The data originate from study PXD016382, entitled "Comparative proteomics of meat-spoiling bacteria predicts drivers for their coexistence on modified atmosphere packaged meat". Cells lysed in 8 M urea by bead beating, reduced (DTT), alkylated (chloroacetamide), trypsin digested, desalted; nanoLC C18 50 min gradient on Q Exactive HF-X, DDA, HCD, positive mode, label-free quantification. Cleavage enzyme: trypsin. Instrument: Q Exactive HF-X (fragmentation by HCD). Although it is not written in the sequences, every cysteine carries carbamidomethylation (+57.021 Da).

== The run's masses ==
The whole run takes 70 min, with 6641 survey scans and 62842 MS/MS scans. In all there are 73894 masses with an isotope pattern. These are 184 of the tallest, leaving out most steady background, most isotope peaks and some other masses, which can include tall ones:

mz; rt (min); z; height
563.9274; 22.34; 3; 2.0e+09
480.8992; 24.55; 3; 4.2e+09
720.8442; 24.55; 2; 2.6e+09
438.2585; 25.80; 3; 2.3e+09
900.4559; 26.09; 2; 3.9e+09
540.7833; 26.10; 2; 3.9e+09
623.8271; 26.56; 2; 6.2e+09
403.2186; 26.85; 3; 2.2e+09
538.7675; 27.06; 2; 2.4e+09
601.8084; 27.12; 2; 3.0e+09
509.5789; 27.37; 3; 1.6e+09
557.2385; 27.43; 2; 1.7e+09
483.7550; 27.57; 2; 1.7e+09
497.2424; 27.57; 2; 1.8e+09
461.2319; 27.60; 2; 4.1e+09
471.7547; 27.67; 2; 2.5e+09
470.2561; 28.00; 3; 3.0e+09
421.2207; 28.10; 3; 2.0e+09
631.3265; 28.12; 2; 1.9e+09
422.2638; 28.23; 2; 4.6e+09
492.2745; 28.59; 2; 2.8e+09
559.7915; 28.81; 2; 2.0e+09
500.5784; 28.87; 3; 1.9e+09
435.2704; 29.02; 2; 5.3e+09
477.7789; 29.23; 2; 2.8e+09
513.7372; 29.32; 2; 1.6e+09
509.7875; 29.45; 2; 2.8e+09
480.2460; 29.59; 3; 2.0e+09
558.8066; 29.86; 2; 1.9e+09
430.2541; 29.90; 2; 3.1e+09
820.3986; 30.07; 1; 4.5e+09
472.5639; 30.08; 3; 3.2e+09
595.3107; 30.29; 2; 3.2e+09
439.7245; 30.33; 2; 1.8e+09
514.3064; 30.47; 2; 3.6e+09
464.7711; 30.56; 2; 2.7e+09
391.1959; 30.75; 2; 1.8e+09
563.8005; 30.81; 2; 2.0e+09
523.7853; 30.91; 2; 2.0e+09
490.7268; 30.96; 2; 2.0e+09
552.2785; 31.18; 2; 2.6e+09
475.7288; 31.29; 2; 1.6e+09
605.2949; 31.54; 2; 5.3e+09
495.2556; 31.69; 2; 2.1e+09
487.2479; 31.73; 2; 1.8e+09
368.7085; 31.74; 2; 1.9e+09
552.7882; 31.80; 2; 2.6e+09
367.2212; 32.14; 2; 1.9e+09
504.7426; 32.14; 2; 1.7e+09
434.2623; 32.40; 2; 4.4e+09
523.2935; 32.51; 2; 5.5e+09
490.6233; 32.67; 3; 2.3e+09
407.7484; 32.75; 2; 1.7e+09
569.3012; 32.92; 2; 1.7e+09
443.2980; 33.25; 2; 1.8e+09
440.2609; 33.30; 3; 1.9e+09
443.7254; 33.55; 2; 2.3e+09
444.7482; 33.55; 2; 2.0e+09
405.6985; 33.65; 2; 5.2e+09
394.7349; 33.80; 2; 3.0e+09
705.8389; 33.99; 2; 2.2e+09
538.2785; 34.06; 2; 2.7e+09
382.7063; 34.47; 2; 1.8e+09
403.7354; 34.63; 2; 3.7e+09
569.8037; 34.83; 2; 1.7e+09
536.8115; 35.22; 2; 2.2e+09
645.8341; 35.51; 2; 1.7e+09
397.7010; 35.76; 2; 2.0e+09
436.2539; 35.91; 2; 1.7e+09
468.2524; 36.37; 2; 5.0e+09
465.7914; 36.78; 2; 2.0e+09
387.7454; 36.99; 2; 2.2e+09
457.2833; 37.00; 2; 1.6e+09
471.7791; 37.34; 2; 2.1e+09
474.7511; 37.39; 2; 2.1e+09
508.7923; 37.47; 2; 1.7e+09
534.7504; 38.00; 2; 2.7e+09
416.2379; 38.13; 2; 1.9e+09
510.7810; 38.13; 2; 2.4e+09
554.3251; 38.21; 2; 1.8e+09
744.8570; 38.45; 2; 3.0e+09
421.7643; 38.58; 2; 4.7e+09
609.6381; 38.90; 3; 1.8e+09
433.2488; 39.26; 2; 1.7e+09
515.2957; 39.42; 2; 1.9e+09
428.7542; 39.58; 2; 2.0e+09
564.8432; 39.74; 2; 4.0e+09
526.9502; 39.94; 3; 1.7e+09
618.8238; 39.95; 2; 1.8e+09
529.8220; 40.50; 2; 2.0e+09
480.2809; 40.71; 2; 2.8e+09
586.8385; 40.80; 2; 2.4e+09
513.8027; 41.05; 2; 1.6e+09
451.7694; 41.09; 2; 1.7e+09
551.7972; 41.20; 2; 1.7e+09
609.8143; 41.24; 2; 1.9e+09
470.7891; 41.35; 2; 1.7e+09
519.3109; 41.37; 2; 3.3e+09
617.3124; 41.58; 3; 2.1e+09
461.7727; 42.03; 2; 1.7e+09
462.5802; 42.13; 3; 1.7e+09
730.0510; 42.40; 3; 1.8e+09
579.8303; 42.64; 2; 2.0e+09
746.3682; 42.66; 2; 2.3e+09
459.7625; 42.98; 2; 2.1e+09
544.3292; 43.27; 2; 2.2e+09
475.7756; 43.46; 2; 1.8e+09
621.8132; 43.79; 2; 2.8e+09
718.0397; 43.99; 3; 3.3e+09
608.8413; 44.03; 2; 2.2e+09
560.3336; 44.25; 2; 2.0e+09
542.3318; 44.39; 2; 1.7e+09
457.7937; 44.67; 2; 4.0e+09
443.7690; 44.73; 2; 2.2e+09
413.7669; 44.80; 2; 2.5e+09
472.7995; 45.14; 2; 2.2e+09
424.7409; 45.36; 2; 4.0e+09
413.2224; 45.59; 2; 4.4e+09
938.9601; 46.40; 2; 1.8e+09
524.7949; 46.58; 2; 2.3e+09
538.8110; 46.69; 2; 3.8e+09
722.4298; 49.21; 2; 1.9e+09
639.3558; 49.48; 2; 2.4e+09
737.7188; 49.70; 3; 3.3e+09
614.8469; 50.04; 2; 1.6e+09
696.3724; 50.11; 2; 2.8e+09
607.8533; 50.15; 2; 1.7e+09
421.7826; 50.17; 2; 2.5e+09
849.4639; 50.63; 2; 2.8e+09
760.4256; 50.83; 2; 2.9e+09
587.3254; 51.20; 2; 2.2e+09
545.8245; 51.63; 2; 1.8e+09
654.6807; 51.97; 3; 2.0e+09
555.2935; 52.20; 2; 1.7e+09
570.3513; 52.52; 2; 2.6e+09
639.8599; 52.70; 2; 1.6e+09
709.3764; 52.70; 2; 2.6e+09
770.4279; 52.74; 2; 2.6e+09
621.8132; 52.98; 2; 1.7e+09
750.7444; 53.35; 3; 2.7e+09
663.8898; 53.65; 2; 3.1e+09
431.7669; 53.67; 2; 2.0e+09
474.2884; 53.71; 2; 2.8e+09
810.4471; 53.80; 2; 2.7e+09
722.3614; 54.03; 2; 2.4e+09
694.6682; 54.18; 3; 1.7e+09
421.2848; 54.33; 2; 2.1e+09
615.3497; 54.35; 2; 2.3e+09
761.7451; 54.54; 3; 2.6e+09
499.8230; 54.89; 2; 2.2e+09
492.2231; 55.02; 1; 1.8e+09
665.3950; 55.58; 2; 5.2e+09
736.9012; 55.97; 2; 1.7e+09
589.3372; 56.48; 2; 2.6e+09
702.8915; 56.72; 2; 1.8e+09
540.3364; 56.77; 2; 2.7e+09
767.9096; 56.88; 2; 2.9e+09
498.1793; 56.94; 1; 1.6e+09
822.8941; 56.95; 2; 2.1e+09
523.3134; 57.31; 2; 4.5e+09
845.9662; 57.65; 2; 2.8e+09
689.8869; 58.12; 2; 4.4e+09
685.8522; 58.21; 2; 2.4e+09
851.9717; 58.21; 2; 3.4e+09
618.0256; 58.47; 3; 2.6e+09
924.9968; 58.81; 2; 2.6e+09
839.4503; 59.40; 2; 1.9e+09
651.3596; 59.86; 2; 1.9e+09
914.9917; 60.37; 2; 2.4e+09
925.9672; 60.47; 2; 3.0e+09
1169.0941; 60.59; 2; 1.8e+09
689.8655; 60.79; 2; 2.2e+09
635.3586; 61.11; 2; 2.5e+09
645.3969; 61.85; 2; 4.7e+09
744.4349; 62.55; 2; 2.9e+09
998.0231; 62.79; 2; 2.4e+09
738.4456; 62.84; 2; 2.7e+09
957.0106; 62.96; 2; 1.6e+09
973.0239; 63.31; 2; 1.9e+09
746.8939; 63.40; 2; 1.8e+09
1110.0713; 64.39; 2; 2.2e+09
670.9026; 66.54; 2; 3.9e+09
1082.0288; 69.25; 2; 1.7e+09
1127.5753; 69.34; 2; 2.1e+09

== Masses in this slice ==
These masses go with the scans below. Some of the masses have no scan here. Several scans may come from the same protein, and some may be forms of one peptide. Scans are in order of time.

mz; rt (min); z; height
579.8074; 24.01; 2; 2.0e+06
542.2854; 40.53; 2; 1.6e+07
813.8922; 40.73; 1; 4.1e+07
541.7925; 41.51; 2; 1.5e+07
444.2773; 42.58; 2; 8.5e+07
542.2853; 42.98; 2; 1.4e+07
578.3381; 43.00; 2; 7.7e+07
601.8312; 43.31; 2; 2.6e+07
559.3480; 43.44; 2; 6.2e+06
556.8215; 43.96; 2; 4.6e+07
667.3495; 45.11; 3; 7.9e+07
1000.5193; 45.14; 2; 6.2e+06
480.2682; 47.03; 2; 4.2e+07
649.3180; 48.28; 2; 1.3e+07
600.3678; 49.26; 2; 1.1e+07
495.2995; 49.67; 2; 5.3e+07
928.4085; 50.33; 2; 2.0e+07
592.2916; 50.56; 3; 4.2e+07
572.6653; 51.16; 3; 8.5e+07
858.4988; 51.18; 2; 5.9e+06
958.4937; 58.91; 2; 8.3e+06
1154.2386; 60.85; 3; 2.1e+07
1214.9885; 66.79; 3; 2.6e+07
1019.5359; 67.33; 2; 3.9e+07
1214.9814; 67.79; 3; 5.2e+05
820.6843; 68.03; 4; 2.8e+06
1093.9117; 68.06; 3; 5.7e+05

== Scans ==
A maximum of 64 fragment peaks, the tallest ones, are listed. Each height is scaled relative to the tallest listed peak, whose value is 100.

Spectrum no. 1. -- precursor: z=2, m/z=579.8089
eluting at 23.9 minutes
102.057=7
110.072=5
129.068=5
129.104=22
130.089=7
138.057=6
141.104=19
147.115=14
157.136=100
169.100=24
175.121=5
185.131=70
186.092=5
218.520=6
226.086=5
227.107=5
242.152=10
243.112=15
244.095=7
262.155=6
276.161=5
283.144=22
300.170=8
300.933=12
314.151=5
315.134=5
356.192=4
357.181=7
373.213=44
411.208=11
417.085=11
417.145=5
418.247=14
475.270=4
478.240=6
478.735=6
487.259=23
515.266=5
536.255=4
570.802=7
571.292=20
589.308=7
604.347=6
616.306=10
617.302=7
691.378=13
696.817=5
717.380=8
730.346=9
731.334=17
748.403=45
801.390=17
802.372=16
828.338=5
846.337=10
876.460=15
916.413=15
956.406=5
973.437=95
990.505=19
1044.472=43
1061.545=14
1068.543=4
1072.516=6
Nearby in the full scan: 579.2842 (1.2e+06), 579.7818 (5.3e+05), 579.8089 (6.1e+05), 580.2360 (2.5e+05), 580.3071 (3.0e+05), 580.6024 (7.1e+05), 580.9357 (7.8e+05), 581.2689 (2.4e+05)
Sequence: PANQGSSVGVSR
Assignment confidence: 90%
From: D-alanine--D-alanine ligase (ddl, A0AAW9K9A8)
Labelled peaks: 175.121 (y1) | 262.155 (y2) | 418.247 (y4) | 604.347 (y6) | 691.378 (y7) | 748.403 (y8) | 876.460 (y9) | 990.505 (y10) | 1061.545 (y11) | 169.100 (b2) | 283.144 (b3) | 411.208 (b4) | 141.104 (a2) | 570.802 (precursor-18^2+) | 571.292 (precursor-17^2+) | 314.151 (internal ANQ)

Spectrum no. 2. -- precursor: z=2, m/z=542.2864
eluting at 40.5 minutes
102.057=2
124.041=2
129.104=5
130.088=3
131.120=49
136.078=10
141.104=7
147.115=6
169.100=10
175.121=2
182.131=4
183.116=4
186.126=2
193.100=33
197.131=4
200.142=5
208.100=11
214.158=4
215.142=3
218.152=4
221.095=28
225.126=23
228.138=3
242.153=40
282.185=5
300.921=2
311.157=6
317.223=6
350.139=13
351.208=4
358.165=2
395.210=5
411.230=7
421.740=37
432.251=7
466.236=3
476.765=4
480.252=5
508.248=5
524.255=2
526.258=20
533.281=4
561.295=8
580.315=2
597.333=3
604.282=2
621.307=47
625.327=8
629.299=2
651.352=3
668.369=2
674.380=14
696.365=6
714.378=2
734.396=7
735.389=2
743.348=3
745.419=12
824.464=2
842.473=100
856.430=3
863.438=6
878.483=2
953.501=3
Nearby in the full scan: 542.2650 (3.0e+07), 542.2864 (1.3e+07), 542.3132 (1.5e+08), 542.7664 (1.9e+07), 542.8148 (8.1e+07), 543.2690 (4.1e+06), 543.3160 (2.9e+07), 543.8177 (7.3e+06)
Sequence: QVLNYN(+0.98)GFK
Assignment confidence: 85%
From: D-alanine--D-alanine ligase (ddl, A0AAW9K9A8)
Labelled peaks: 147.115 (y1) | 351.208 (y3) | 466.236 (y4) | 629.299 (y5) | 743.348 (y6) | 856.430 (y7) | 228.138 (b2) | 129.104 (y1-18) | 130.088 (y1-17) | 200.142 (a2) | 533.281 (precursor-18^2+) | 136.078 (imm(Y))

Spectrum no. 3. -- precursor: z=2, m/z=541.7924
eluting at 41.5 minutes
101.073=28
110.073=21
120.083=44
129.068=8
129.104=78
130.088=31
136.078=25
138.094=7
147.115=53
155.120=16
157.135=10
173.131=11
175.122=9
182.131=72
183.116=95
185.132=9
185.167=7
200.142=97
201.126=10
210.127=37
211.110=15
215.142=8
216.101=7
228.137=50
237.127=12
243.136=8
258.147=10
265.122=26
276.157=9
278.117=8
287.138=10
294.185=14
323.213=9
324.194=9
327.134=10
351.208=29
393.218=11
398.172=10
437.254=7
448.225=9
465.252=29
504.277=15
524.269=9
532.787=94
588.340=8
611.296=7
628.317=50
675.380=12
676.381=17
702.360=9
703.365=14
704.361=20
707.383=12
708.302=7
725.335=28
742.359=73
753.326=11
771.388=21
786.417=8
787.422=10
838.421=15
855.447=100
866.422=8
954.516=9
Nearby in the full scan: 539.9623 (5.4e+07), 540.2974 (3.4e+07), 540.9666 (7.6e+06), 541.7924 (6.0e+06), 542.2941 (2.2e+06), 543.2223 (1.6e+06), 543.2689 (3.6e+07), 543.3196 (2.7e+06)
Compared with scan 2, this peptide measures about 0.99 Da lighter. The peaks in common include that scan's b2, y1 and y3. Moved by the same mass: that scan's y4 to 465.252, y5 to 628.317, y6 to 742.359, y7 to 855.447.
Sequence: QVLNYNGFK
Assignment confidence: 99%
From: D-alanine--D-alanine ligase (ddl, A0AAW9K9A8)
Labelled peaks: 147.115 (y1) | 294.185 (y2) | 351.208 (y3) | 465.252 (y4) | 628.317 (y5) | 742.359 (y6) | 855.447 (y7) | 954.516 (y8) | 228.137 (b2) | 129.104 (y1-18) | 130.088 (y1-17) | 448.225 (y4-17) | 611.296 (y5-17) | 725.335 (y6-17) | 838.421 (y7-17) | 210.127 (b2-18) | 211.110 (b2-17) | 323.213 (b3-18) | 324.194 (b3-17) | 437.254 (b4-18) | 771.388 (b7-18) | 101.073 (a1) | 200.142 (a2) | 532.787 (precursor-18^2+) | 278.117 (internal NY) | 120.083 (imm(F)) | 136.078 (imm(Y))

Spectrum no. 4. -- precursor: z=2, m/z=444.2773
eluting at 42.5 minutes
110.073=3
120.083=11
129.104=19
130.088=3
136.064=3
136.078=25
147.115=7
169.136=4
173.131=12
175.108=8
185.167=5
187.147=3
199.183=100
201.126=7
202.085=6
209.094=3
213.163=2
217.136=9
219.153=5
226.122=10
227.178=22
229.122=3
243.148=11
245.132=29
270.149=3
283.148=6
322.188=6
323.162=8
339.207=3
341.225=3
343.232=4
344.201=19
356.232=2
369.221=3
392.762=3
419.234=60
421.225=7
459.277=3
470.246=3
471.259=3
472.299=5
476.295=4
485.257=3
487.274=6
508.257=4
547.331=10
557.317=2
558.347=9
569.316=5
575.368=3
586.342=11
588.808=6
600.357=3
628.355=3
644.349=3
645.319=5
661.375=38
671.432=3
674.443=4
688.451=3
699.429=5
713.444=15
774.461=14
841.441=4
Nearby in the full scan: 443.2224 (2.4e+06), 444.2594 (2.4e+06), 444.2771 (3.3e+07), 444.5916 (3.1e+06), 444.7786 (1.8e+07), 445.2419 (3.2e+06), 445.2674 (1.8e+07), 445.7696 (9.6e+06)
Sequence: LLNKPFVG
Assignment confidence: 98%
From: D-alanine--D-alanine ligase (ddl, A0AAW9K9A8)
Labelled peaks: 175.108 (y2) | 419.234 (y4) | 547.331 (y5) | 661.375 (y6) | 774.461 (y7) | 227.178 (b2) | 341.225 (b3) | 713.444 (b6) | 644.349 (y6-17) | 199.183 (a2) | 217.136 (internal PF-28) | 243.148 (internal NK) | 245.132 (internal PF) | 344.201 (internal PFV) | 356.232 (internal LNK) | 472.299 (internal KPFV) | 487.274 (internal NKPF) | 120.083 (imm(F))

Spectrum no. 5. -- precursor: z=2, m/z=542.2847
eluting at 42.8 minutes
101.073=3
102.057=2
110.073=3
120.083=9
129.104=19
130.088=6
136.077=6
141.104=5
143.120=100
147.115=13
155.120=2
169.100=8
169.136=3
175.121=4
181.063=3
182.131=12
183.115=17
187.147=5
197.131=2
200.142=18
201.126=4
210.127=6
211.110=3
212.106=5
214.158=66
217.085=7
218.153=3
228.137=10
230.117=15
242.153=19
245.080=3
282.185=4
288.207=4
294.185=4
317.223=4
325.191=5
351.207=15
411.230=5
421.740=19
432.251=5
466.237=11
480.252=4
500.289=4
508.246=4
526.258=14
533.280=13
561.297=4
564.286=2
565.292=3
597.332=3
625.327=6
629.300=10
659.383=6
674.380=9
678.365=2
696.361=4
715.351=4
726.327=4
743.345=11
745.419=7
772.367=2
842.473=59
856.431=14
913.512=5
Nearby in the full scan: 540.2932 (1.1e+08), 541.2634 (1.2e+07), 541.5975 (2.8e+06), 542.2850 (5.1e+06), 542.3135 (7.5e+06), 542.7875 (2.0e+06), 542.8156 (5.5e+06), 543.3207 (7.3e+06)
The same precursor as scan 2, but 2 min later. The peaks in common include that scan's b2, y1, y3, y4, y5, y6 and y7.
Sequence: QVLNYN(+0.98)GFK
Assignment confidence: 99%
From: D-alanine--D-alanine ligase (ddl, A0AAW9K9A8)
Labelled peaks: 147.115 (y1) | 294.185 (y2) | 351.207 (y3) | 466.237 (y4) | 629.300 (y5) | 743.345 (y6) | 856.431 (y7) | 228.137 (b2) | 129.104 (y1-18) | 130.088 (y1-17) | 210.127 (b2-18) | 211.110 (b2-17) | 715.351 (b6-18) | 772.367 (b7-18) | 101.073 (a1) | 200.142 (a2) | 533.280 (precursor-18^2+) | 120.083 (imm(F)) | 136.077 (imm(Y))

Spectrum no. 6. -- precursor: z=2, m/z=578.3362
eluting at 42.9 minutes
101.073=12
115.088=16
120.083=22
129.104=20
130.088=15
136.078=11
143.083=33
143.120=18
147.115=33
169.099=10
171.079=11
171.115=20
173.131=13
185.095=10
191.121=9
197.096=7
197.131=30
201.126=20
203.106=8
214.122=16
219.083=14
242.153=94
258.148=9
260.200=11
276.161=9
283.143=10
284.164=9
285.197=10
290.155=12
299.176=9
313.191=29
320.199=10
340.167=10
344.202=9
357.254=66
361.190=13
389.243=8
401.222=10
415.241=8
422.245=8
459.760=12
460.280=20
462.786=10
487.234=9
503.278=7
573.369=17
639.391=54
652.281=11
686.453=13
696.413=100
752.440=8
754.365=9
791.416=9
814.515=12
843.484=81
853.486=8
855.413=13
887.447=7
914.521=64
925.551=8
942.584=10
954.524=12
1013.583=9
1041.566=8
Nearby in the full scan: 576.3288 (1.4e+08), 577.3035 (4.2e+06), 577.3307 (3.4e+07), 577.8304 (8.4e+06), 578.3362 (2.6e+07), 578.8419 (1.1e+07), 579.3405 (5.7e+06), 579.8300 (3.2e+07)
Sequence: AAVAFGPGQPLK
Assignment confidence: 99%
From: S-(hydroxymethyl)glutathione dehydrogenase (RAK27_03710, A0AAW9JYH8)
Labelled peaks: 147.115 (y1) | 260.200 (y2) | 357.254 (y3) | 639.391 (y6) | 320.199 (y6^2+) | 696.413 (y7) | 843.484 (y8) | 422.245 (y8^2+) | 914.521 (y9) | 1013.583 (y10) | 143.083 (b2) | 242.153 (b3) | 313.191 (b4) | 129.104 (y1-18) | 130.088 (y1-17) | 115.088 (a2) | 285.197 (a4) | 143.120 (internal AV-28) | 171.115 (internal AV) | 283.143 (internal PGQ) | 340.167 (internal GPGQ) | 101.073 (imm(Q)) | 120.083 (imm(F))
Probable co-eluting peptide: VNQQLLAIEK, 2+, precursor 578.35. Ions: 214.122 (b2) | 276.161 (y2) | 389.243 (y3) | 460.280 (y4) | 573.369 (y5) | 686.453 (y6) | 814.515 (y7)

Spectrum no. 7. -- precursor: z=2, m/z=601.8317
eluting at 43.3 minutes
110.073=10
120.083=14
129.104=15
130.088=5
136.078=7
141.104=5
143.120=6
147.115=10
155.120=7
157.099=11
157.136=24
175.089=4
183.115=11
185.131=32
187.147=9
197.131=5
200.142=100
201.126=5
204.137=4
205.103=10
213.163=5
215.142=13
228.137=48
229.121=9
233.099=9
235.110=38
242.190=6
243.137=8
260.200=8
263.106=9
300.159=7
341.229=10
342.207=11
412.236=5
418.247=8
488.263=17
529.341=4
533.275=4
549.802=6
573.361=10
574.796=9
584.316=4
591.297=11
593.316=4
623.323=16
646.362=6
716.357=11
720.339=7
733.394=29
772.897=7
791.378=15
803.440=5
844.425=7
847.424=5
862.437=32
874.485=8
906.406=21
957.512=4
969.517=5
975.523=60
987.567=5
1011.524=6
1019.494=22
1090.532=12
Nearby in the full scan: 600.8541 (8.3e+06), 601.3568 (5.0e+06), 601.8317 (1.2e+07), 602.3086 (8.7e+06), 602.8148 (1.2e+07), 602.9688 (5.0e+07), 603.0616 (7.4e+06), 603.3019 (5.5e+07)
Sequence: NILESLDRDK
Assignment confidence: 99%
From: D-alanine--D-alanine ligase (ddl, A0AAW9K9A8)
Labelled peaks: 147.115 (y1) | 418.247 (y3) | 533.275 (y4) | 646.362 (y5) | 733.394 (y6) | 862.437 (y7) | 975.523 (y8) | 488.263 (y8^2+) | 228.137 (b2) | 129.104 (y1-18) | 130.088 (y1-17) | 844.425 (y7-18) | 957.512 (y8-18) | 200.142 (a2) | 593.316 (precursor-17^2+) | 183.115 (internal SL-18) | 201.126 (internal SL) | 215.142 (internal LE-28) | 229.121 (internal LD) | 243.137 (internal LE)
Probable co-eluting peptide: IALDAEGNWSK, 2+, precursor 602.31. Ions: 185.131 (b2) | 591.297 (y5) | 720.339 (y6) | 791.378 (y7) | 906.406 (y8) | 1019.494 (y9) | 1090.532 (y10)

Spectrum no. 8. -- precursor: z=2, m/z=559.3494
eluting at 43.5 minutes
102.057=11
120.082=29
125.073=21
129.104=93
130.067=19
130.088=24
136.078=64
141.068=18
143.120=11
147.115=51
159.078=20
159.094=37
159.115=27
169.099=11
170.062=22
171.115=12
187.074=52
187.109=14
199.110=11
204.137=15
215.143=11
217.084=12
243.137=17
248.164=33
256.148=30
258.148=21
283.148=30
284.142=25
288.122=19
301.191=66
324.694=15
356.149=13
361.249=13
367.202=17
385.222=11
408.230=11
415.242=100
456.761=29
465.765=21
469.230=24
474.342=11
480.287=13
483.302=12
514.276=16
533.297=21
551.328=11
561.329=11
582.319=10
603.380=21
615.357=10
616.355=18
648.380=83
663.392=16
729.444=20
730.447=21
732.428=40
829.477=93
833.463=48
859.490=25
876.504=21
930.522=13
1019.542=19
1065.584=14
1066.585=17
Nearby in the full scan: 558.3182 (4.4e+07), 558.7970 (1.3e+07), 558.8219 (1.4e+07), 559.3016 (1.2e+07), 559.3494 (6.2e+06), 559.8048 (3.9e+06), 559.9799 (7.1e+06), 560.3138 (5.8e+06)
Sequence: KINVGVVFGGK
Assignment confidence: 90%
From: D-alanine--D-alanine ligase (ddl, A0AAW9K9A8)
Labelled peaks: 147.115 (y1) | 204.137 (y2) | 408.230 (y4) | 663.392 (y7) | 876.504 (y9) | 129.104 (y1-18) | 130.088 (y1-17) | 187.109 (y2-17) | 120.082 (imm(F))

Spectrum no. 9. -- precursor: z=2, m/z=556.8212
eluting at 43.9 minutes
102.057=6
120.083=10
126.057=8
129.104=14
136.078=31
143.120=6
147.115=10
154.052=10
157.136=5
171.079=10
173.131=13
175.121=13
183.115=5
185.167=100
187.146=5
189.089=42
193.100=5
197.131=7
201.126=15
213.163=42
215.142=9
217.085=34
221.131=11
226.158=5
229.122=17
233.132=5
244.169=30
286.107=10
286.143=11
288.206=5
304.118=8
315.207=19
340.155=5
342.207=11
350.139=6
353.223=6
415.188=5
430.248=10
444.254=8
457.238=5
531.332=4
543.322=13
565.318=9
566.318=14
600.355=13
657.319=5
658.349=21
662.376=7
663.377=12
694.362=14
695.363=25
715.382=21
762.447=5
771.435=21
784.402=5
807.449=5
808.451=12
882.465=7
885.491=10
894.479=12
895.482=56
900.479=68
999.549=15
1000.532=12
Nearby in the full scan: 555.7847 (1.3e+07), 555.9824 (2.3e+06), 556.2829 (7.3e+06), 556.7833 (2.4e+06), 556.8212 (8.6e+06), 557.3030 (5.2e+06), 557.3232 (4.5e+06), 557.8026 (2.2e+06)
Sequence: IVEIDVEAPK
Assignment confidence: 99%
From: S-(hydroxymethyl)glutathione dehydrogenase (RAK27_03710, A0AAW9JYH8)
Labelled peaks: 147.115 (y1) | 244.169 (y2) | 315.207 (y3) | 444.254 (y4) | 543.322 (y5) | 658.349 (y6) | 771.435 (y7) | 900.479 (y8) | 999.549 (y9) | 213.163 (b2) | 342.207 (b3) | 129.104 (y1-18) | 226.158 (y2-18) | 882.465 (y8-18) | 185.167 (a2) | 415.188 (internal DVEA) | 457.238 (internal VEID) | 102.057 (imm(E))
Probable co-eluting peptide: SESLENYIR, 2+, precursor 555.78. Ions: 175.121 (y1) | 217.085 (b2) | 288.206 (y2) | 304.118 (b3) | 565.318 (y4) | 694.362 (y5) | 807.449 (y6) | 894.479 (y7)

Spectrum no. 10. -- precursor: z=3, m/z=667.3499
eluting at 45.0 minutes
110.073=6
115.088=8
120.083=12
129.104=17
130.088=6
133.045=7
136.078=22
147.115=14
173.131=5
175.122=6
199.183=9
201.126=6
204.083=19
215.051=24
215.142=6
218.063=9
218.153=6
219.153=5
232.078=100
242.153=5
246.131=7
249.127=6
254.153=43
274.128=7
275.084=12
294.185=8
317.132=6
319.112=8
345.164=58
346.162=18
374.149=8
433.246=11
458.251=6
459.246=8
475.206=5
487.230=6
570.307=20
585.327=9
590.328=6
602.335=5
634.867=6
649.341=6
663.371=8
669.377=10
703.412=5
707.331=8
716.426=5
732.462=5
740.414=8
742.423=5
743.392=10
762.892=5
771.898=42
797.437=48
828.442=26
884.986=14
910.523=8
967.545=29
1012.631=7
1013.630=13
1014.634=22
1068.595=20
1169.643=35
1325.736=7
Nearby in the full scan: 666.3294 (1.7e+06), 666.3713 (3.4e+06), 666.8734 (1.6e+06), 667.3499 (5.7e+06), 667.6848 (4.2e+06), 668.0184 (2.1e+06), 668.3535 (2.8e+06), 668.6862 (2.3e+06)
Sequence: ACLLGCGVTTGIGAVHNTAK
Assignment confidence: 99%
From: S-(hydroxymethyl)glutathione dehydrogenase (RAK27_03710, A0AAW9JYH8)
Labelled peaks: 147.115 (y1) | 218.153 (y2) | 433.246 (y4) | 570.307 (y5) | 669.377 (y6) | 740.414 (y7) | 797.437 (y8) | 910.523 (y9) | 967.545 (y10) | 1068.595 (y11) | 1169.643 (y12) | 585.327 (y12^2+) | 1325.736 (y14) | 663.371 (y14^2+) | 743.392 (y15^2+) | 771.898 (y16^2+) | 828.442 (y17^2+) | 884.986 (y18^2+) | 590.328 (y18^3+) | 232.078 (b2) | 345.164 (b3) | 458.251 (b4) | 129.104 (y1-18) | 130.088 (y1-17) | 201.126 (y2-17) | 762.892 (y16-18^2+) | 204.083 (a2) | 218.063 (internal GC) | 242.153 (internal IGA) | 246.131 (internal CL-28) | 274.128 (internal CL) | 275.084 (internal GCG) | 317.132 (internal CGV) | 110.073 (imm(H)) | 133.045 (imm(C(cam)))

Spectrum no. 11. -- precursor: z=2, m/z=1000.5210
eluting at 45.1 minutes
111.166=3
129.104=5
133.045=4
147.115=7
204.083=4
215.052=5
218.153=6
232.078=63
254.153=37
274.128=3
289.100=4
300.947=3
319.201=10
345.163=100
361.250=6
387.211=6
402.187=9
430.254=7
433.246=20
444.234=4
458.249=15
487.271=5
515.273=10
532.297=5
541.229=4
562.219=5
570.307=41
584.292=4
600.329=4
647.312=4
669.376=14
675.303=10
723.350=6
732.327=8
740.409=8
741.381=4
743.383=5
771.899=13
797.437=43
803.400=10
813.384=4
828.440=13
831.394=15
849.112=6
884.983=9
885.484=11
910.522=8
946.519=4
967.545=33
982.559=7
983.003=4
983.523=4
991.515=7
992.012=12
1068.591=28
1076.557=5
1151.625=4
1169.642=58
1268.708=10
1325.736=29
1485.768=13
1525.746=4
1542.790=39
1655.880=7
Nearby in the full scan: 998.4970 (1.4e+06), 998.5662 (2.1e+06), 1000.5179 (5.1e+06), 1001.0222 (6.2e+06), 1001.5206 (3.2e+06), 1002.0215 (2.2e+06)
The same neutral mass as scan 10, at another charge and at about the same time. The peaks in common include that scan's y10, y11, y12, y14, y15^2+, y16^2+, y17^2+ and y18^2+.
Sequence: ACLLGCGVTTGIGAVHNTAK
Assignment confidence: 99%
From: S-(hydroxymethyl)glutathione dehydrogenase (RAK27_03710, A0AAW9JYH8)
Labelled peaks: 147.115 (y1) | 218.153 (y2) | 319.201 (y3) | 433.246 (y4) | 570.307 (y5) | 669.376 (y6) | 740.409 (y7) | 797.437 (y8) | 910.522 (y9) | 967.545 (y10) | 1068.591 (y11) | 1169.642 (y12) | 1268.708 (y13) | 1325.736 (y14) | 1485.768 (y15) | 743.383 (y15^2+) | 1542.790 (y16) | 771.899 (y16^2+) | 1655.880 (y17) | 828.440 (y17^2+) | 884.983 (y18^2+) | 232.078 (b2) | 345.163 (b3) | 458.249 (b4) | 515.273 (b5) | 675.303 (b6) | 732.327 (b7) | 831.394 (b8) | 129.104 (y1-18) | 1151.625 (y12-18) | 813.384 (b8-18) | 204.083 (a2) | 430.254 (a4) | 647.312 (a6) | 803.400 (a8) | 991.515 (precursor-18^2+) | 992.012 (precursor-17^2+) | 387.211 (internal CLL) | 444.234 (internal CLLG) | 133.045 (imm(C(cam))) | 885.484 (y18^2+ isotope)

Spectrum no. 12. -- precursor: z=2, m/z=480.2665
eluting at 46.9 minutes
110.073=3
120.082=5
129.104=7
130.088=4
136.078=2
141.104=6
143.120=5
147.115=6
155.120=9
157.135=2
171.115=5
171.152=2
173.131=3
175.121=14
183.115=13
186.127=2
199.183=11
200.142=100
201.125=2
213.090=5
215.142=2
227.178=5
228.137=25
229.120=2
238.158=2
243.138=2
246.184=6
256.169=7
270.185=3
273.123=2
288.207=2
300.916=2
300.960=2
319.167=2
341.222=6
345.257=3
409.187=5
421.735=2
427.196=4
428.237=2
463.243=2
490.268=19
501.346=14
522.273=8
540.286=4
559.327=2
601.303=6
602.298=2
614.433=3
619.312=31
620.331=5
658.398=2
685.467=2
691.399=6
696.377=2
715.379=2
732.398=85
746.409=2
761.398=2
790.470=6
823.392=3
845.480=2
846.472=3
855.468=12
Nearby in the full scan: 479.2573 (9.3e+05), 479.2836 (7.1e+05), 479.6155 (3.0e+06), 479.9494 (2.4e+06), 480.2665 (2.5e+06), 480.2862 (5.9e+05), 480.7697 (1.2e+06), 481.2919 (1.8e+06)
Against scan 7, this peptide measures about 243.13 Da lighter. The peaks in common include scan 7's b2. Moved by the same mass: scan 7's y3 to 175.121 (y1 here), y6 to 490.268 (y4 here), y7 to 619.312 (y5 here), y8 to 732.398 (y6 here).
Sequence: NILESLDR
Assignment confidence: 95%
From: D-alanine--D-alanine ligase (ddl, A0AAW9K9A8)
Labelled peaks: 175.121 (y1) | 490.268 (y4) | 619.312 (y5) | 732.398 (y6) | 845.480 (y7) | 228.137 (b2) | 341.222 (b3) | 273.123 (y2-17) | 601.303 (y5-18) | 200.142 (a2) | 173.131 (internal SL-28) | 183.115 (internal SL-18) | 199.183 (internal IL-28) | 201.125 (internal SL) | 215.142 (internal LE-28) | 227.178 (internal IL) | 229.120 (internal LD) | 243.138 (internal LE)
Probable co-eluting peptide: TTHSIPDALGVVVK, 3+, precursor 479.61. Ions: 147.115 (y1) | 246.184 (y2) | 345.257 (y3) | 427.196 (b4) | 501.346 (y5) | 540.286 (b5) | 614.433 (y6) | 685.467 (y7)

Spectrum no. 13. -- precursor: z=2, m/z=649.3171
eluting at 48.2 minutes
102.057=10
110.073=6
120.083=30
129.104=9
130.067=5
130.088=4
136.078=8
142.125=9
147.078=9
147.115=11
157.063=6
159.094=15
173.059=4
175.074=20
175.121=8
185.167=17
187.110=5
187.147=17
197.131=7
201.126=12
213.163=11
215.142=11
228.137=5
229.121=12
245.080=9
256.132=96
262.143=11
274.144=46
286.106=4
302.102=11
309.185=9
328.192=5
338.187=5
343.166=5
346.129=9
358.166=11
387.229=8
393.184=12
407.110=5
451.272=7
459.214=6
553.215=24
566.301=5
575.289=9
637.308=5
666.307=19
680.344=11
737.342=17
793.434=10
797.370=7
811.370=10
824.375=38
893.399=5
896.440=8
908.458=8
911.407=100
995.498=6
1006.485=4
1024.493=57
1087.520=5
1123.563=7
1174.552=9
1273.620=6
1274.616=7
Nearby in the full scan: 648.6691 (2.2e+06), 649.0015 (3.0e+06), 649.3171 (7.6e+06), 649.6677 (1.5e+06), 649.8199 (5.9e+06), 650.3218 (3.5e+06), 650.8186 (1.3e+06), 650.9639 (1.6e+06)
Sequence: SSVLSSALCMDK
Assignment confidence: 99%
From: D-alanine--D-alanine ligase (ddl, A0AAW9K9A8)
Labelled peaks: 147.115 (y1) | 262.143 (y2) | 393.184 (y3) | 553.215 (y4) | 666.307 (y5) | 737.342 (y6) | 824.375 (y7) | 911.407 (y8) | 1024.493 (y9) | 1123.563 (y10) | 175.074 (b2) | 274.144 (b3) | 387.229 (b4) | 129.104 (y1-18) | 130.088 (y1-17) | 893.399 (y8-18) | 1006.485 (y9-18) | 157.063 (b2-18) | 256.132 (b3-18) | 147.078 (a2) | 185.167 (internal VL-28) | 187.110 (internal SV) | 201.126 (internal LS) | 213.163 (internal VL) | 407.110 (internal CMD)

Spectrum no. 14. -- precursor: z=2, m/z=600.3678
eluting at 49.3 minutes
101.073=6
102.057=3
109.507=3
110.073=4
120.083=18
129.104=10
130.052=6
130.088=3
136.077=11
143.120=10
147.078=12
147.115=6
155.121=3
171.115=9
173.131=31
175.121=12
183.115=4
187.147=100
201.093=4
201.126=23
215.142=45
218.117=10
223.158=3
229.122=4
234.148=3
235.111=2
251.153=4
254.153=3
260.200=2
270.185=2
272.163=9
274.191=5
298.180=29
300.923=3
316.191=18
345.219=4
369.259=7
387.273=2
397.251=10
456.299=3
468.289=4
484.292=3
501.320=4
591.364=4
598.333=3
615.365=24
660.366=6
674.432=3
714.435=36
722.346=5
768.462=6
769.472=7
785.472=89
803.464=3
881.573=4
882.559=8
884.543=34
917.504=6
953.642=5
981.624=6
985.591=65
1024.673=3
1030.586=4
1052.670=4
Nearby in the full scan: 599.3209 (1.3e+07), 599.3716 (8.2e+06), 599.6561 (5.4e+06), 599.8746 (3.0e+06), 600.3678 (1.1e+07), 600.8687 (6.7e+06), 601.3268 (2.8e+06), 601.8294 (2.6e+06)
Sequence: TLTVAVNNLVR
Assignment confidence: 99%
From: MarR family transcriptional regulator (RAK27_06155, A0AAW9JNN8)
Labelled peaks: 175.121 (y1) | 274.191 (y2) | 387.273 (y3) | 501.320 (y4) | 615.365 (y5) | 714.435 (y6) | 785.472 (y7) | 884.543 (y8) | 985.591 (y9) | 215.142 (b2) | 316.191 (b3) | 484.292 (y4-17) | 598.333 (y5-17) | 298.180 (b3-18) | 397.251 (b4-18) | 468.289 (b5-18) | 187.147 (a2) | 591.364 (precursor-18^2+) | 143.120 (internal VA-28) | 171.115 (internal VA) | 173.131 (internal TV-28) | 183.115 (internal TV-18) | 201.126 (internal TV) | 254.153 (internal TVA-18) | 270.185 (internal VAV) | 272.163 (internal TVA)

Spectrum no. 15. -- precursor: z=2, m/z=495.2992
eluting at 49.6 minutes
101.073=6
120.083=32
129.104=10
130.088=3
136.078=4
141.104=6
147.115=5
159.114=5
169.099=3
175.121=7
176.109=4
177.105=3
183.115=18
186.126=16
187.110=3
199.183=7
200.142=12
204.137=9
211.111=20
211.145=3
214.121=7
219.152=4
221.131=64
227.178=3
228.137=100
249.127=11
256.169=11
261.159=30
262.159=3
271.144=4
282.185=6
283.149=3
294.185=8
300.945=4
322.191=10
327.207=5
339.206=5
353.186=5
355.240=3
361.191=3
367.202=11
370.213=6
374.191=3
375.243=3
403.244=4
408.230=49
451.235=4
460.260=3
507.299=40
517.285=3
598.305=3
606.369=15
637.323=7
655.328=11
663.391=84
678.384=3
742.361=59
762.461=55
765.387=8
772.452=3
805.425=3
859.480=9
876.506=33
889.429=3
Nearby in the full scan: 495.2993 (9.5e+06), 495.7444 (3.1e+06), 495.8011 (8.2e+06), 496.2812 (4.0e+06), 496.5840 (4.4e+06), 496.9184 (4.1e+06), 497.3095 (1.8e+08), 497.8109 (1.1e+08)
Relative to scan 8, the neutral mass is about 128.10 Da lighter. Shared peaks include scan 8's y1, y2, y4, y7 and y9.
Sequence: INVGVVFGGK
Assignment confidence: 99%
From: D-alanine--D-alanine ligase (ddl, A0AAW9K9A8)
Labelled peaks: 147.115 (y1) | 204.137 (y2) | 261.159 (y3) | 408.230 (y4) | 507.299 (y5) | 606.369 (y6) | 663.391 (y7) | 762.461 (y8) | 876.506 (y9) | 228.137 (b2) | 327.207 (b3) | 129.104 (y1-18) | 130.088 (y1-17) | 186.126 (y2-18) | 187.110 (y2-17) | 859.480 (y9-17) | 211.111 (b2-17) | 367.202 (b4-17) | 200.142 (a2) | 214.121 (internal NV) | 256.169 (internal VGV) | 271.144 (internal NVG) | 361.191 (internal VFGG) | 370.213 (internal NVGV) | 120.083 (imm(F))
Probable co-eluting peptide: LLQMMLSR, 2+, precursor 496.28. Ions: 175.121 (y1) | 227.178 (b2) | 355.240 (b3) | 375.243 (y3) | 637.323 (y5) | 765.387 (y6)

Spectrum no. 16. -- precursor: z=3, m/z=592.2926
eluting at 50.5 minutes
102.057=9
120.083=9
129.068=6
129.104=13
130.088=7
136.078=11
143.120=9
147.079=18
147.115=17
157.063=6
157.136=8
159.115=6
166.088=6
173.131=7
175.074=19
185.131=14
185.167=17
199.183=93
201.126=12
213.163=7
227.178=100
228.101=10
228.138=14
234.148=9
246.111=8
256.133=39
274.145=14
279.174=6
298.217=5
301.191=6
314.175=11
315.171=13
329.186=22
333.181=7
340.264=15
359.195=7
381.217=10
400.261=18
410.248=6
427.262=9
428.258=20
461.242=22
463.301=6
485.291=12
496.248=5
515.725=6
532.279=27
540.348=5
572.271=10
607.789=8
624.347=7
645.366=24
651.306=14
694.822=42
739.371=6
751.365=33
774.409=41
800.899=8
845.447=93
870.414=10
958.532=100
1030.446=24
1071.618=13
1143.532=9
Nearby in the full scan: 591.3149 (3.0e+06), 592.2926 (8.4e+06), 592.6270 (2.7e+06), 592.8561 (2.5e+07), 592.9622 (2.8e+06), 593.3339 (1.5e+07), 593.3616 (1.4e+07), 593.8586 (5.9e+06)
Against scan 13, this peptide measures about 477.24 Da heavier. The peaks in common include that scan's b2, b3 and y1. Moved by the same mass: scan 13's y2 to 739.371 (y6 here), y3 to 870.414 (y7 here), y4 to 1030.446 (y8 here), y5 to 1143.532 (y9 here).
Sequence: SSVLSSALCMDKDFSK
Assignment confidence: 99%
From: D-alanine--D-alanine ligase (ddl, A0AAW9K9A8)
Labelled peaks: 147.115 (y1) | 234.148 (y2) | 381.217 (y3) | 496.248 (y4) | 624.347 (y5) | 739.371 (y6) | 870.414 (y7) | 1030.446 (y8) | 515.725 (y8^2+) | 1143.532 (y9) | 572.271 (y9^2+) | 607.789 (y10^2+) | 651.306 (y11^2+) | 694.822 (y12^2+) | 751.365 (y13^2+) | 800.899 (y14^2+) | 175.074 (b2) | 274.145 (b3) | 129.104 (y1-18) | 130.088 (y1-17) | 157.063 (b2-18) | 256.133 (b3-18) | 147.079 (a2) | 228.101 (internal SSA-18) | 246.111 (internal SSA) | 359.195 (internal LSSA) | 120.083 (imm(F))

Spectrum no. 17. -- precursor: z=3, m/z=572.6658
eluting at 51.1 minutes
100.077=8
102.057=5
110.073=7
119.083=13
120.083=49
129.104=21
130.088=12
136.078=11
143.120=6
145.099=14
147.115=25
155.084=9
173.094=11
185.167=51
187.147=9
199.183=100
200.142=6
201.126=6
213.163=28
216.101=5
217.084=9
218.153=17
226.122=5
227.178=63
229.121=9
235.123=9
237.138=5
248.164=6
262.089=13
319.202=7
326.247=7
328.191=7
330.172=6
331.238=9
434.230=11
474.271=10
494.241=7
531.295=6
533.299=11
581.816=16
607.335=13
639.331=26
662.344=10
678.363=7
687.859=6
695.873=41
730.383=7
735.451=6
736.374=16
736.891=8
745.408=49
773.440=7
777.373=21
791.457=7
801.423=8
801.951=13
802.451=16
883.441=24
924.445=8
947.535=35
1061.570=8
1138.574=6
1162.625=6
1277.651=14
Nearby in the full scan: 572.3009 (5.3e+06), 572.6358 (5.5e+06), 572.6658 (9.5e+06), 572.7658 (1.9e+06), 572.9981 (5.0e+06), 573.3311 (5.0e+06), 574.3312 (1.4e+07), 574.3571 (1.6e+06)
Sequence: ILVIDTNPDKFELAK
Assignment confidence: 99%
From: S-(hydroxymethyl)glutathione dehydrogenase (RAK27_03710, A0AAW9JYH8)
Labelled peaks: 147.115 (y1) | 218.153 (y2) | 331.238 (y3) | 735.451 (y6) | 947.535 (y8) | 474.271 (y8^2+) | 1061.570 (y9) | 531.295 (y9^2+) | 1162.625 (y10) | 581.816 (y10^2+) | 1277.651 (y11) | 639.331 (y11^2+) | 695.873 (y12^2+) | 745.408 (y13^2+) | 801.951 (y14^2+) | 227.178 (b2) | 326.247 (b3) | 129.104 (y1-18) | 130.088 (y1-17) | 200.142 (y2-18) | 201.126 (y2-17) | 736.891 (y13-17^2+) | 199.183 (a2) | 185.167 (internal LV-28) | 213.163 (internal LV) | 216.101 (internal TN) | 217.084 (internal DT) | 229.121 (internal ID) | 328.191 (internal VID) | 330.172 (internal IDT) | 730.383 (internal PDKFEL) | 102.057 (imm(E)) | 120.083 (imm(F)) | 802.451 (y14^2+ isotope)

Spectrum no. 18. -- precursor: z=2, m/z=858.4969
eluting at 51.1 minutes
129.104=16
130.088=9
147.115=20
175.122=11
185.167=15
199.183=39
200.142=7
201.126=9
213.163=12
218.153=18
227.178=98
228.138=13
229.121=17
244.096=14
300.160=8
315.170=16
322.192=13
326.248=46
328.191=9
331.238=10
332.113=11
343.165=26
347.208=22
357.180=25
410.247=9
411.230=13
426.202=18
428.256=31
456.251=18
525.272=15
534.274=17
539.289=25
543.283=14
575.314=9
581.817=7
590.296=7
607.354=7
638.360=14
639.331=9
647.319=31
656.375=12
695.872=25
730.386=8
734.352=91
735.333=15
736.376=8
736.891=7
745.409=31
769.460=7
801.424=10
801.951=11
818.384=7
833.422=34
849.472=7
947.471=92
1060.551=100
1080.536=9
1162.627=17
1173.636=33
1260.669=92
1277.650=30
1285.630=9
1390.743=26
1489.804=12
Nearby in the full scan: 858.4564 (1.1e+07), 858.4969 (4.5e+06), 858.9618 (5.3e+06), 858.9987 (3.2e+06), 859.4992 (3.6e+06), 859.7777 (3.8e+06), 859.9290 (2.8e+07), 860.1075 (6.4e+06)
The same neutral mass as scan 17, at another charge and at about the same time. Recurring here: scan 17's y3, y10, y10^2+, y11, y11^2+, y12^2+, y13^2+ and y14^2+.
Sequence: ILVIDTNPDKFELAK
Assignment confidence: 99%
From: S-(hydroxymethyl)glutathione dehydrogenase (RAK27_03710, A0AAW9JYH8)
Labelled peaks: 147.115 (y1) | 218.153 (y2) | 331.238 (y3) | 607.354 (y5) | 1162.627 (y10) | 581.817 (y10^2+) | 1277.650 (y11) | 639.331 (y11^2+) | 1390.743 (y12) | 695.872 (y12^2+) | 1489.804 (y13) | 745.409 (y13^2+) | 801.951 (y14^2+) | 227.178 (b2) | 326.248 (b3) | 769.460 (b7) | 129.104 (y1-18) | 130.088 (y1-17) | 200.142 (y2-18) | 201.126 (y2-17) | 736.891 (y13-17^2+) | 199.183 (a2) | 328.191 (internal VID) | 730.386 (internal PDKFEL)
Probable co-eluting peptide: LDAGVSILNVSGGADTAR, 2+, precursor 858.46. Ions: 175.122 (y1) | 229.121 (b2) | 300.160 (b3) | 347.208 (y3) | 357.180 (b4) | 456.251 (b5) | 543.283 (b6) | 590.296 (y6) | 647.319 (y7) | 656.375 (b7) | 734.352 (y8) | 833.422 (y9) | 947.471 (y10) | 1060.551 (y11) | 1173.636 (y12) | 1260.669 (y13)

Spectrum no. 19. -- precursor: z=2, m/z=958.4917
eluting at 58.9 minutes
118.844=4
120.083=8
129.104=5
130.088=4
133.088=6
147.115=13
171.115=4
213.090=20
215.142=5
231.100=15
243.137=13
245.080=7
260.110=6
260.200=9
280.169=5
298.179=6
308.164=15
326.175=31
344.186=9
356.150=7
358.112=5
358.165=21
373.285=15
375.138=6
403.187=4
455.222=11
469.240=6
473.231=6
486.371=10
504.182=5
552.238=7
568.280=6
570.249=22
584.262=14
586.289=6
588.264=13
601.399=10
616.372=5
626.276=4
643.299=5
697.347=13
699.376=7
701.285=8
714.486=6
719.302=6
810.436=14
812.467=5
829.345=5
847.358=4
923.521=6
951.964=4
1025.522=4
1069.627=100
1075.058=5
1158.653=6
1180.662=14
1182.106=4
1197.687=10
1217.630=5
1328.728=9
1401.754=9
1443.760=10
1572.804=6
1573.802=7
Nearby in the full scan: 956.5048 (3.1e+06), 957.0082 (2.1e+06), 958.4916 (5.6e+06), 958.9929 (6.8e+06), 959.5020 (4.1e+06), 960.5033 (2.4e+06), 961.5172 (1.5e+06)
Sequence: ETIEDMQPEEIDILIK
Assignment confidence: 99%
From: MarR family transcriptional regulator (RAK27_06155, A0AAW9JNN8)
Labelled peaks: 147.115 (y1) | 260.200 (y2) | 373.285 (y3) | 486.371 (y4) | 601.399 (y5) | 714.486 (y6) | 1069.627 (y9) | 1197.687 (y10) | 1328.728 (y11) | 1443.760 (y12) | 1572.804 (y13) | 231.100 (b2) | 344.186 (b3) | 473.231 (b4) | 588.264 (b5) | 719.302 (b6) | 847.358 (b7) | 129.104 (y1-18) | 130.088 (y1-17) | 1180.662 (y10-17) | 213.090 (b2-18) | 326.175 (b3-18) | 455.222 (b4-18) | 570.249 (b5-18) | 701.285 (b6-18) | 829.345 (b7-18) | 215.142 (internal TI) | 243.137 (internal IE) | 245.080 (internal ED) | 260.110 (internal MQ) | 356.150 (internal PEE) | 358.165 (internal IED) | 375.138 (internal DMQ) | 504.182 (internal EDMQ) | 584.262 (internal PEEID) | 697.347 (internal PEEIDI) | 1573.802 (y13 isotope)
Probable co-eluting peptide: VSSEIGWENVTVLNELK, 2+, precursor 959.01. Ions: 403.187 (b4) | 616.372 (y5) | 1158.653 (y10) | 1401.754 (y12)

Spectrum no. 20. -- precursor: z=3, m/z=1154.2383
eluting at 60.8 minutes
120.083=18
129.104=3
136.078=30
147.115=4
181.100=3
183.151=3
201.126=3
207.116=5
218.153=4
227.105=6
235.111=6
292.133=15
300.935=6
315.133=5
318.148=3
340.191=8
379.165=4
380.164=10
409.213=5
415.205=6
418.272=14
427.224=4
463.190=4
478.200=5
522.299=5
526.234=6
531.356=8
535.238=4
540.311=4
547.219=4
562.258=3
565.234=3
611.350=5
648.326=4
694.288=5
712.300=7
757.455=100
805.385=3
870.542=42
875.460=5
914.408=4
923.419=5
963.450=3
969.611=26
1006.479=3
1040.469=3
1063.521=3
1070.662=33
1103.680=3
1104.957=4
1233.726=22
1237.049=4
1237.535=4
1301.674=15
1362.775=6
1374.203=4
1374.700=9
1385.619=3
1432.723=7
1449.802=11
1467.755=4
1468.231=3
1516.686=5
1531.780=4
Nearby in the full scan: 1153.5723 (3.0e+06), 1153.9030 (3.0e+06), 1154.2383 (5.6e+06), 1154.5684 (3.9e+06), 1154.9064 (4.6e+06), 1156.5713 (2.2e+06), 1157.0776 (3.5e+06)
Sequence: FSYLGEPIYHYM(+15.99)GTSTFSEYTVIPEISLAK with an M+1 precursor
Assignment confidence: 90%
From: S-(hydroxymethyl)glutathione dehydrogenase (RAK27_03710, A0AAW9JYH8)
Labelled peaks: 147.115 (y1) | 218.153 (y2) | 418.272 (y4) | 531.356 (y5) | 757.455 (y7) | 870.542 (y8) | 969.611 (y9) | 1070.662 (y10) | 1233.726 (y11) | 1362.775 (y12) | 1449.802 (y13) | 1531.780 (y27^2+) | 235.111 (b2) | 129.104 (y1-18) | 201.126 (y2-17) | 380.164 (b3-18) | 923.419 (b16-18^2+) | 1040.469 (b18-18^2+) | 1237.049 (b21-18^2+) | 207.116 (a2) | 227.105 (internal EP) | 340.191 (internal EPI) | 427.224 (internal PEIS) | 540.311 (internal PEISL) | 611.350 (internal PEISLA) | 120.083 (imm(F)) | 136.078 (imm(Y))

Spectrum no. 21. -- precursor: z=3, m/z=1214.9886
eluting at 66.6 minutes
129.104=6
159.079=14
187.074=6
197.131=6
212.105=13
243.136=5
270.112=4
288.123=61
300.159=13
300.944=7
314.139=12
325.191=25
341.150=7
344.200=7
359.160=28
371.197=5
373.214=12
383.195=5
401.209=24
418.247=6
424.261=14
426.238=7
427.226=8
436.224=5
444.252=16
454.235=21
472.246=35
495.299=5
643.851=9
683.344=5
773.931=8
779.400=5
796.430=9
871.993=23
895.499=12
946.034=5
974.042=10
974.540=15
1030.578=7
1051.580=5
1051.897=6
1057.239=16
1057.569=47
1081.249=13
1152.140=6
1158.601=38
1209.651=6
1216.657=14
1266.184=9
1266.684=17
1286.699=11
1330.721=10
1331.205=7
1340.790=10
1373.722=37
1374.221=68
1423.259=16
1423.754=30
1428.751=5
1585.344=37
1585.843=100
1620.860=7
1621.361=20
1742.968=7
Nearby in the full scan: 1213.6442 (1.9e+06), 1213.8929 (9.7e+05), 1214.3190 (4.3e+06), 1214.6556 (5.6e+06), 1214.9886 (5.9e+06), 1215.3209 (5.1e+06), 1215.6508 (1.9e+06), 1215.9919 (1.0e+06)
Sequence: TGEIAPDLVSQVENELGFPVFIKPANQGSSVGVSR with an M+1 precursor
Assignment confidence: 90%
From: D-alanine--D-alanine ligase (ddl, A0AAW9K9A8)
Labelled peaks: 418.247 (y4) | 1158.601 (y12) | 1286.699 (y13) | 643.851 (y13^2+) | 773.931 (y15^2+) | 1742.968 (y17) | 871.993 (y17^2+) | 974.042 (y19^2+) | 1030.578 (y20^2+) | 1152.140 (y22^2+) | 1216.657 (y23^2+) | 1266.184 (y24^2+) | 1373.722 (y26^2+) | 1423.259 (y27^2+) | 1585.843 (y30^2+) | 1621.361 (y31^2+) | 159.079 (b2) | 288.123 (b3) | 401.209 (b4) | 472.246 (b5) | 344.200 (y3-17) | 270.112 (b3-18) | 383.195 (b4-18) | 454.235 (b5-18) | 779.400 (b8-18) | 373.214 (a4) | 444.252 (a5) | 187.074 (internal GE) | 197.131 (internal PV) | 243.136 (internal EI) | 300.159 (internal GEI) | 371.197 (internal GEIA) | 974.540 (y19^2+ isotope) | 1266.684 (y24^2+ isotope) | 1374.221 (y26^2+ isotope) | 1423.754 (y27^2+ isotope)

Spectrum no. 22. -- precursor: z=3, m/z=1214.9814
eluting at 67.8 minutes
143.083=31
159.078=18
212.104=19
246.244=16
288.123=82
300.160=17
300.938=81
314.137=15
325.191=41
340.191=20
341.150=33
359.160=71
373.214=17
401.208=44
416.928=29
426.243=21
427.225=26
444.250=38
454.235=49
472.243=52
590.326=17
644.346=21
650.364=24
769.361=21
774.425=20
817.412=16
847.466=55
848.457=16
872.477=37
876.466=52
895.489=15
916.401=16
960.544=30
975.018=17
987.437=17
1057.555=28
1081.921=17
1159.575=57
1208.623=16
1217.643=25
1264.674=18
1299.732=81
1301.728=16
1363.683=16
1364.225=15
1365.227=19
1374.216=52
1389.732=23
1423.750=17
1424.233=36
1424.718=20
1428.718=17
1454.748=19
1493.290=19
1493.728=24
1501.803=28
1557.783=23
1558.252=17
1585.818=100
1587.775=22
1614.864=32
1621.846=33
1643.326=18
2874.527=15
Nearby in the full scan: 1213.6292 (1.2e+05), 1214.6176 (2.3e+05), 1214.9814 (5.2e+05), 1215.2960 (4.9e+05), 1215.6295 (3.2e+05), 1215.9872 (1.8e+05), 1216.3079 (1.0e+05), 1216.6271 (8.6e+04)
Sequence: TGEIAPDLVSQVENELGFPVFIKPAN(+0.98)QGSSVGVSR
Assignment confidence: 85%
From: D-alanine--D-alanine ligase (ddl, A0AAW9K9A8)
Labelled peaks: 876.466 (y9) | 1159.575 (y12) | 644.346 (y13^2+) | 774.425 (y15^2+) | 872.477 (y17^2+) | 1374.216 (y26^2+) | 1423.750 (y27^2+) | 1621.846 (y31^2+) | 159.078 (b2) | 288.123 (b3) | 401.208 (b4) | 472.243 (b5) | 1208.623 (y23-17^2+) | 1365.227 (y26-18^2+) | 454.235 (b5-18) | 373.214 (a4) | 444.250 (a5) | 300.160 (internal GEI)

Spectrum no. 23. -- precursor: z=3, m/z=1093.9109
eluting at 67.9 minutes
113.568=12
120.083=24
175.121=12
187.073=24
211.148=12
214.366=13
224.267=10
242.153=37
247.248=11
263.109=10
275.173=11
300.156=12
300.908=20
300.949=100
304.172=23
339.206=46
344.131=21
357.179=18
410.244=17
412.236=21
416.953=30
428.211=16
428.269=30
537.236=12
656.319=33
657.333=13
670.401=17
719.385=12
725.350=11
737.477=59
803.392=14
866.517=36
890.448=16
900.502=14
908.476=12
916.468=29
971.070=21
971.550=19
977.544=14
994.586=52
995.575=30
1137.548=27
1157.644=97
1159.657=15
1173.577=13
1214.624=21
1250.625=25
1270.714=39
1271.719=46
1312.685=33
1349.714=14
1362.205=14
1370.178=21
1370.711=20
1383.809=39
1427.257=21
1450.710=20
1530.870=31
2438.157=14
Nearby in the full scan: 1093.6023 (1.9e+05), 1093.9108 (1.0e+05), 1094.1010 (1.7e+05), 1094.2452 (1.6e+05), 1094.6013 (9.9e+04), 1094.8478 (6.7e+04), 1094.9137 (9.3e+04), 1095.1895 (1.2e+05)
Sequence: GEIQLDPFITHTLPFDQINEAFDLLHAGK
Assignment confidence: 90%
From: S-(hydroxymethyl)glutathione dehydrogenase (RAK27_03710, A0AAW9JYH8)
Labelled peaks: 275.173 (y3) | 412.236 (y4) | 900.502 (y8) | 971.550 (y9) | 1214.624 (y11) | 1312.685 (y23^2+) | 1370.178 (y24^2+) | 187.073 (b2) | 300.156 (b3) | 428.211 (b4) | 656.319 (b6) | 719.385 (y13-18^2+) | 120.083 (imm(F))

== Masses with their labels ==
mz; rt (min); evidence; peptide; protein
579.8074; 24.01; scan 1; PANQGSSVGVSR; ddl
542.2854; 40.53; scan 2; QVLNYN(+0.98)GFK; ddl
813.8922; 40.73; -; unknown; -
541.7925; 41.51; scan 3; QVLNYNGFK; ddl
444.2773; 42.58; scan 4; LLNKPFVG; ddl
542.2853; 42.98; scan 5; QVLNYN(+0.98)GFK; ddl
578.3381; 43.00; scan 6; AAVAFGPGQPLK; S-(hydroxymethyl)glutathione dehydrogenase (A0AAW9JYH8)
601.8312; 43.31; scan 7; NILESLDRDK; ddl
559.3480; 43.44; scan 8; KINVGVVFGGK; ddl
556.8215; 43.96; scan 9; IVEIDVEAPK; S-(hydroxymethyl)glutathione dehydrogenase (A0AAW9JYH8)
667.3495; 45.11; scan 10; ACLLGCGVTTGIGAVHNTAK; S-(hydroxymethyl)glutathione dehydrogenase (A0AAW9JYH8)
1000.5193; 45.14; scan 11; ACLLGCGVTTGIGAVHNTAK; S-(hydroxymethyl)glutathione dehydrogenase (A0AAW9JYH8)
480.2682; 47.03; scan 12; NILESLDR; ddl
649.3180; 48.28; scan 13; SSVLSSALCMDK; ddl
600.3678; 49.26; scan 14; TLTVAVNNLVR; MarR family transcriptional regulator (A0AAW9JNN8)
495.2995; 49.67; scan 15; INVGVVFGGK; ddl
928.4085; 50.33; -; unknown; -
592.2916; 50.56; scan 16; SSVLSSALCMDKDFSK; ddl
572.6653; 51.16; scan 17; ILVIDTNPDKFELAK; S-(hydroxymethyl)glutathione dehydrogenase (A0AAW9JYH8)
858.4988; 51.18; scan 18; ILVIDTNPDKFELAK; S-(hydroxymethyl)glutathione dehydrogenase (A0AAW9JYH8)
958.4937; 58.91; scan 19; ETIEDMQPEEIDILIK; MarR family transcriptional regulator (A0AAW9JNN8)
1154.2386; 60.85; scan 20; FSYLGEPIYHYM(+15.99)GTSTFSEYTVIPEISLAK with an M+1 precursor; S-(hydroxymethyl)glutathione dehydrogenase (A0AAW9JYH8)
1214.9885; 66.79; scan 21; TGEIAPDLVSQVENELGFPVFIKPANQGSSVGVSR with an M+1 precursor; ddl
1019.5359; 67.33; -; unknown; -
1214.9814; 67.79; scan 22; TGEIAPDLVSQVENELGFPVFIKPAN(+0.98)QGSSVGVSR; ddl
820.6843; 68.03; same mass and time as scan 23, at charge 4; GEIQLDPFITHTLPFDQINEAFDLLHAGK; S-(hydroxymethyl)glutathione dehydrogenase (A0AAW9JYH8)
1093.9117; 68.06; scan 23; GEIQLDPFITHTLPFDQINEAFDLLHAGK; S-(hydroxymethyl)glutathione dehydrogenase (A0AAW9JYH8)

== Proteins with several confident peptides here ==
- Scans 1, 2, 3, 4, 5, 7, 8, 12, 13, 15, 16, 21 and 22: 10 peptides of D-alanine--D-alanine ligase (ddl, A0AAW9K9A8). These scans cover residues 4-14, 27-36, 114-146 and 155-189 of its 363 residues.
- Scans 6, 9, 10, 11, 17, 18, 20 and 23: 6 peptides of S-(hydroxymethyl)glutathione dehydrogenase (RAK27_03710, A0AAW9JYH8). These scans cover residues 5-26, 125-154, 164-183, 214-228 and 333-361 of its 370 residues.
- Scans 14 and 19: 2 peptides of MarR family transcriptional regulator (RAK27_06155, A0AAW9JNN8). These scans cover residues 67-77 and 118-133 of its 153 residues.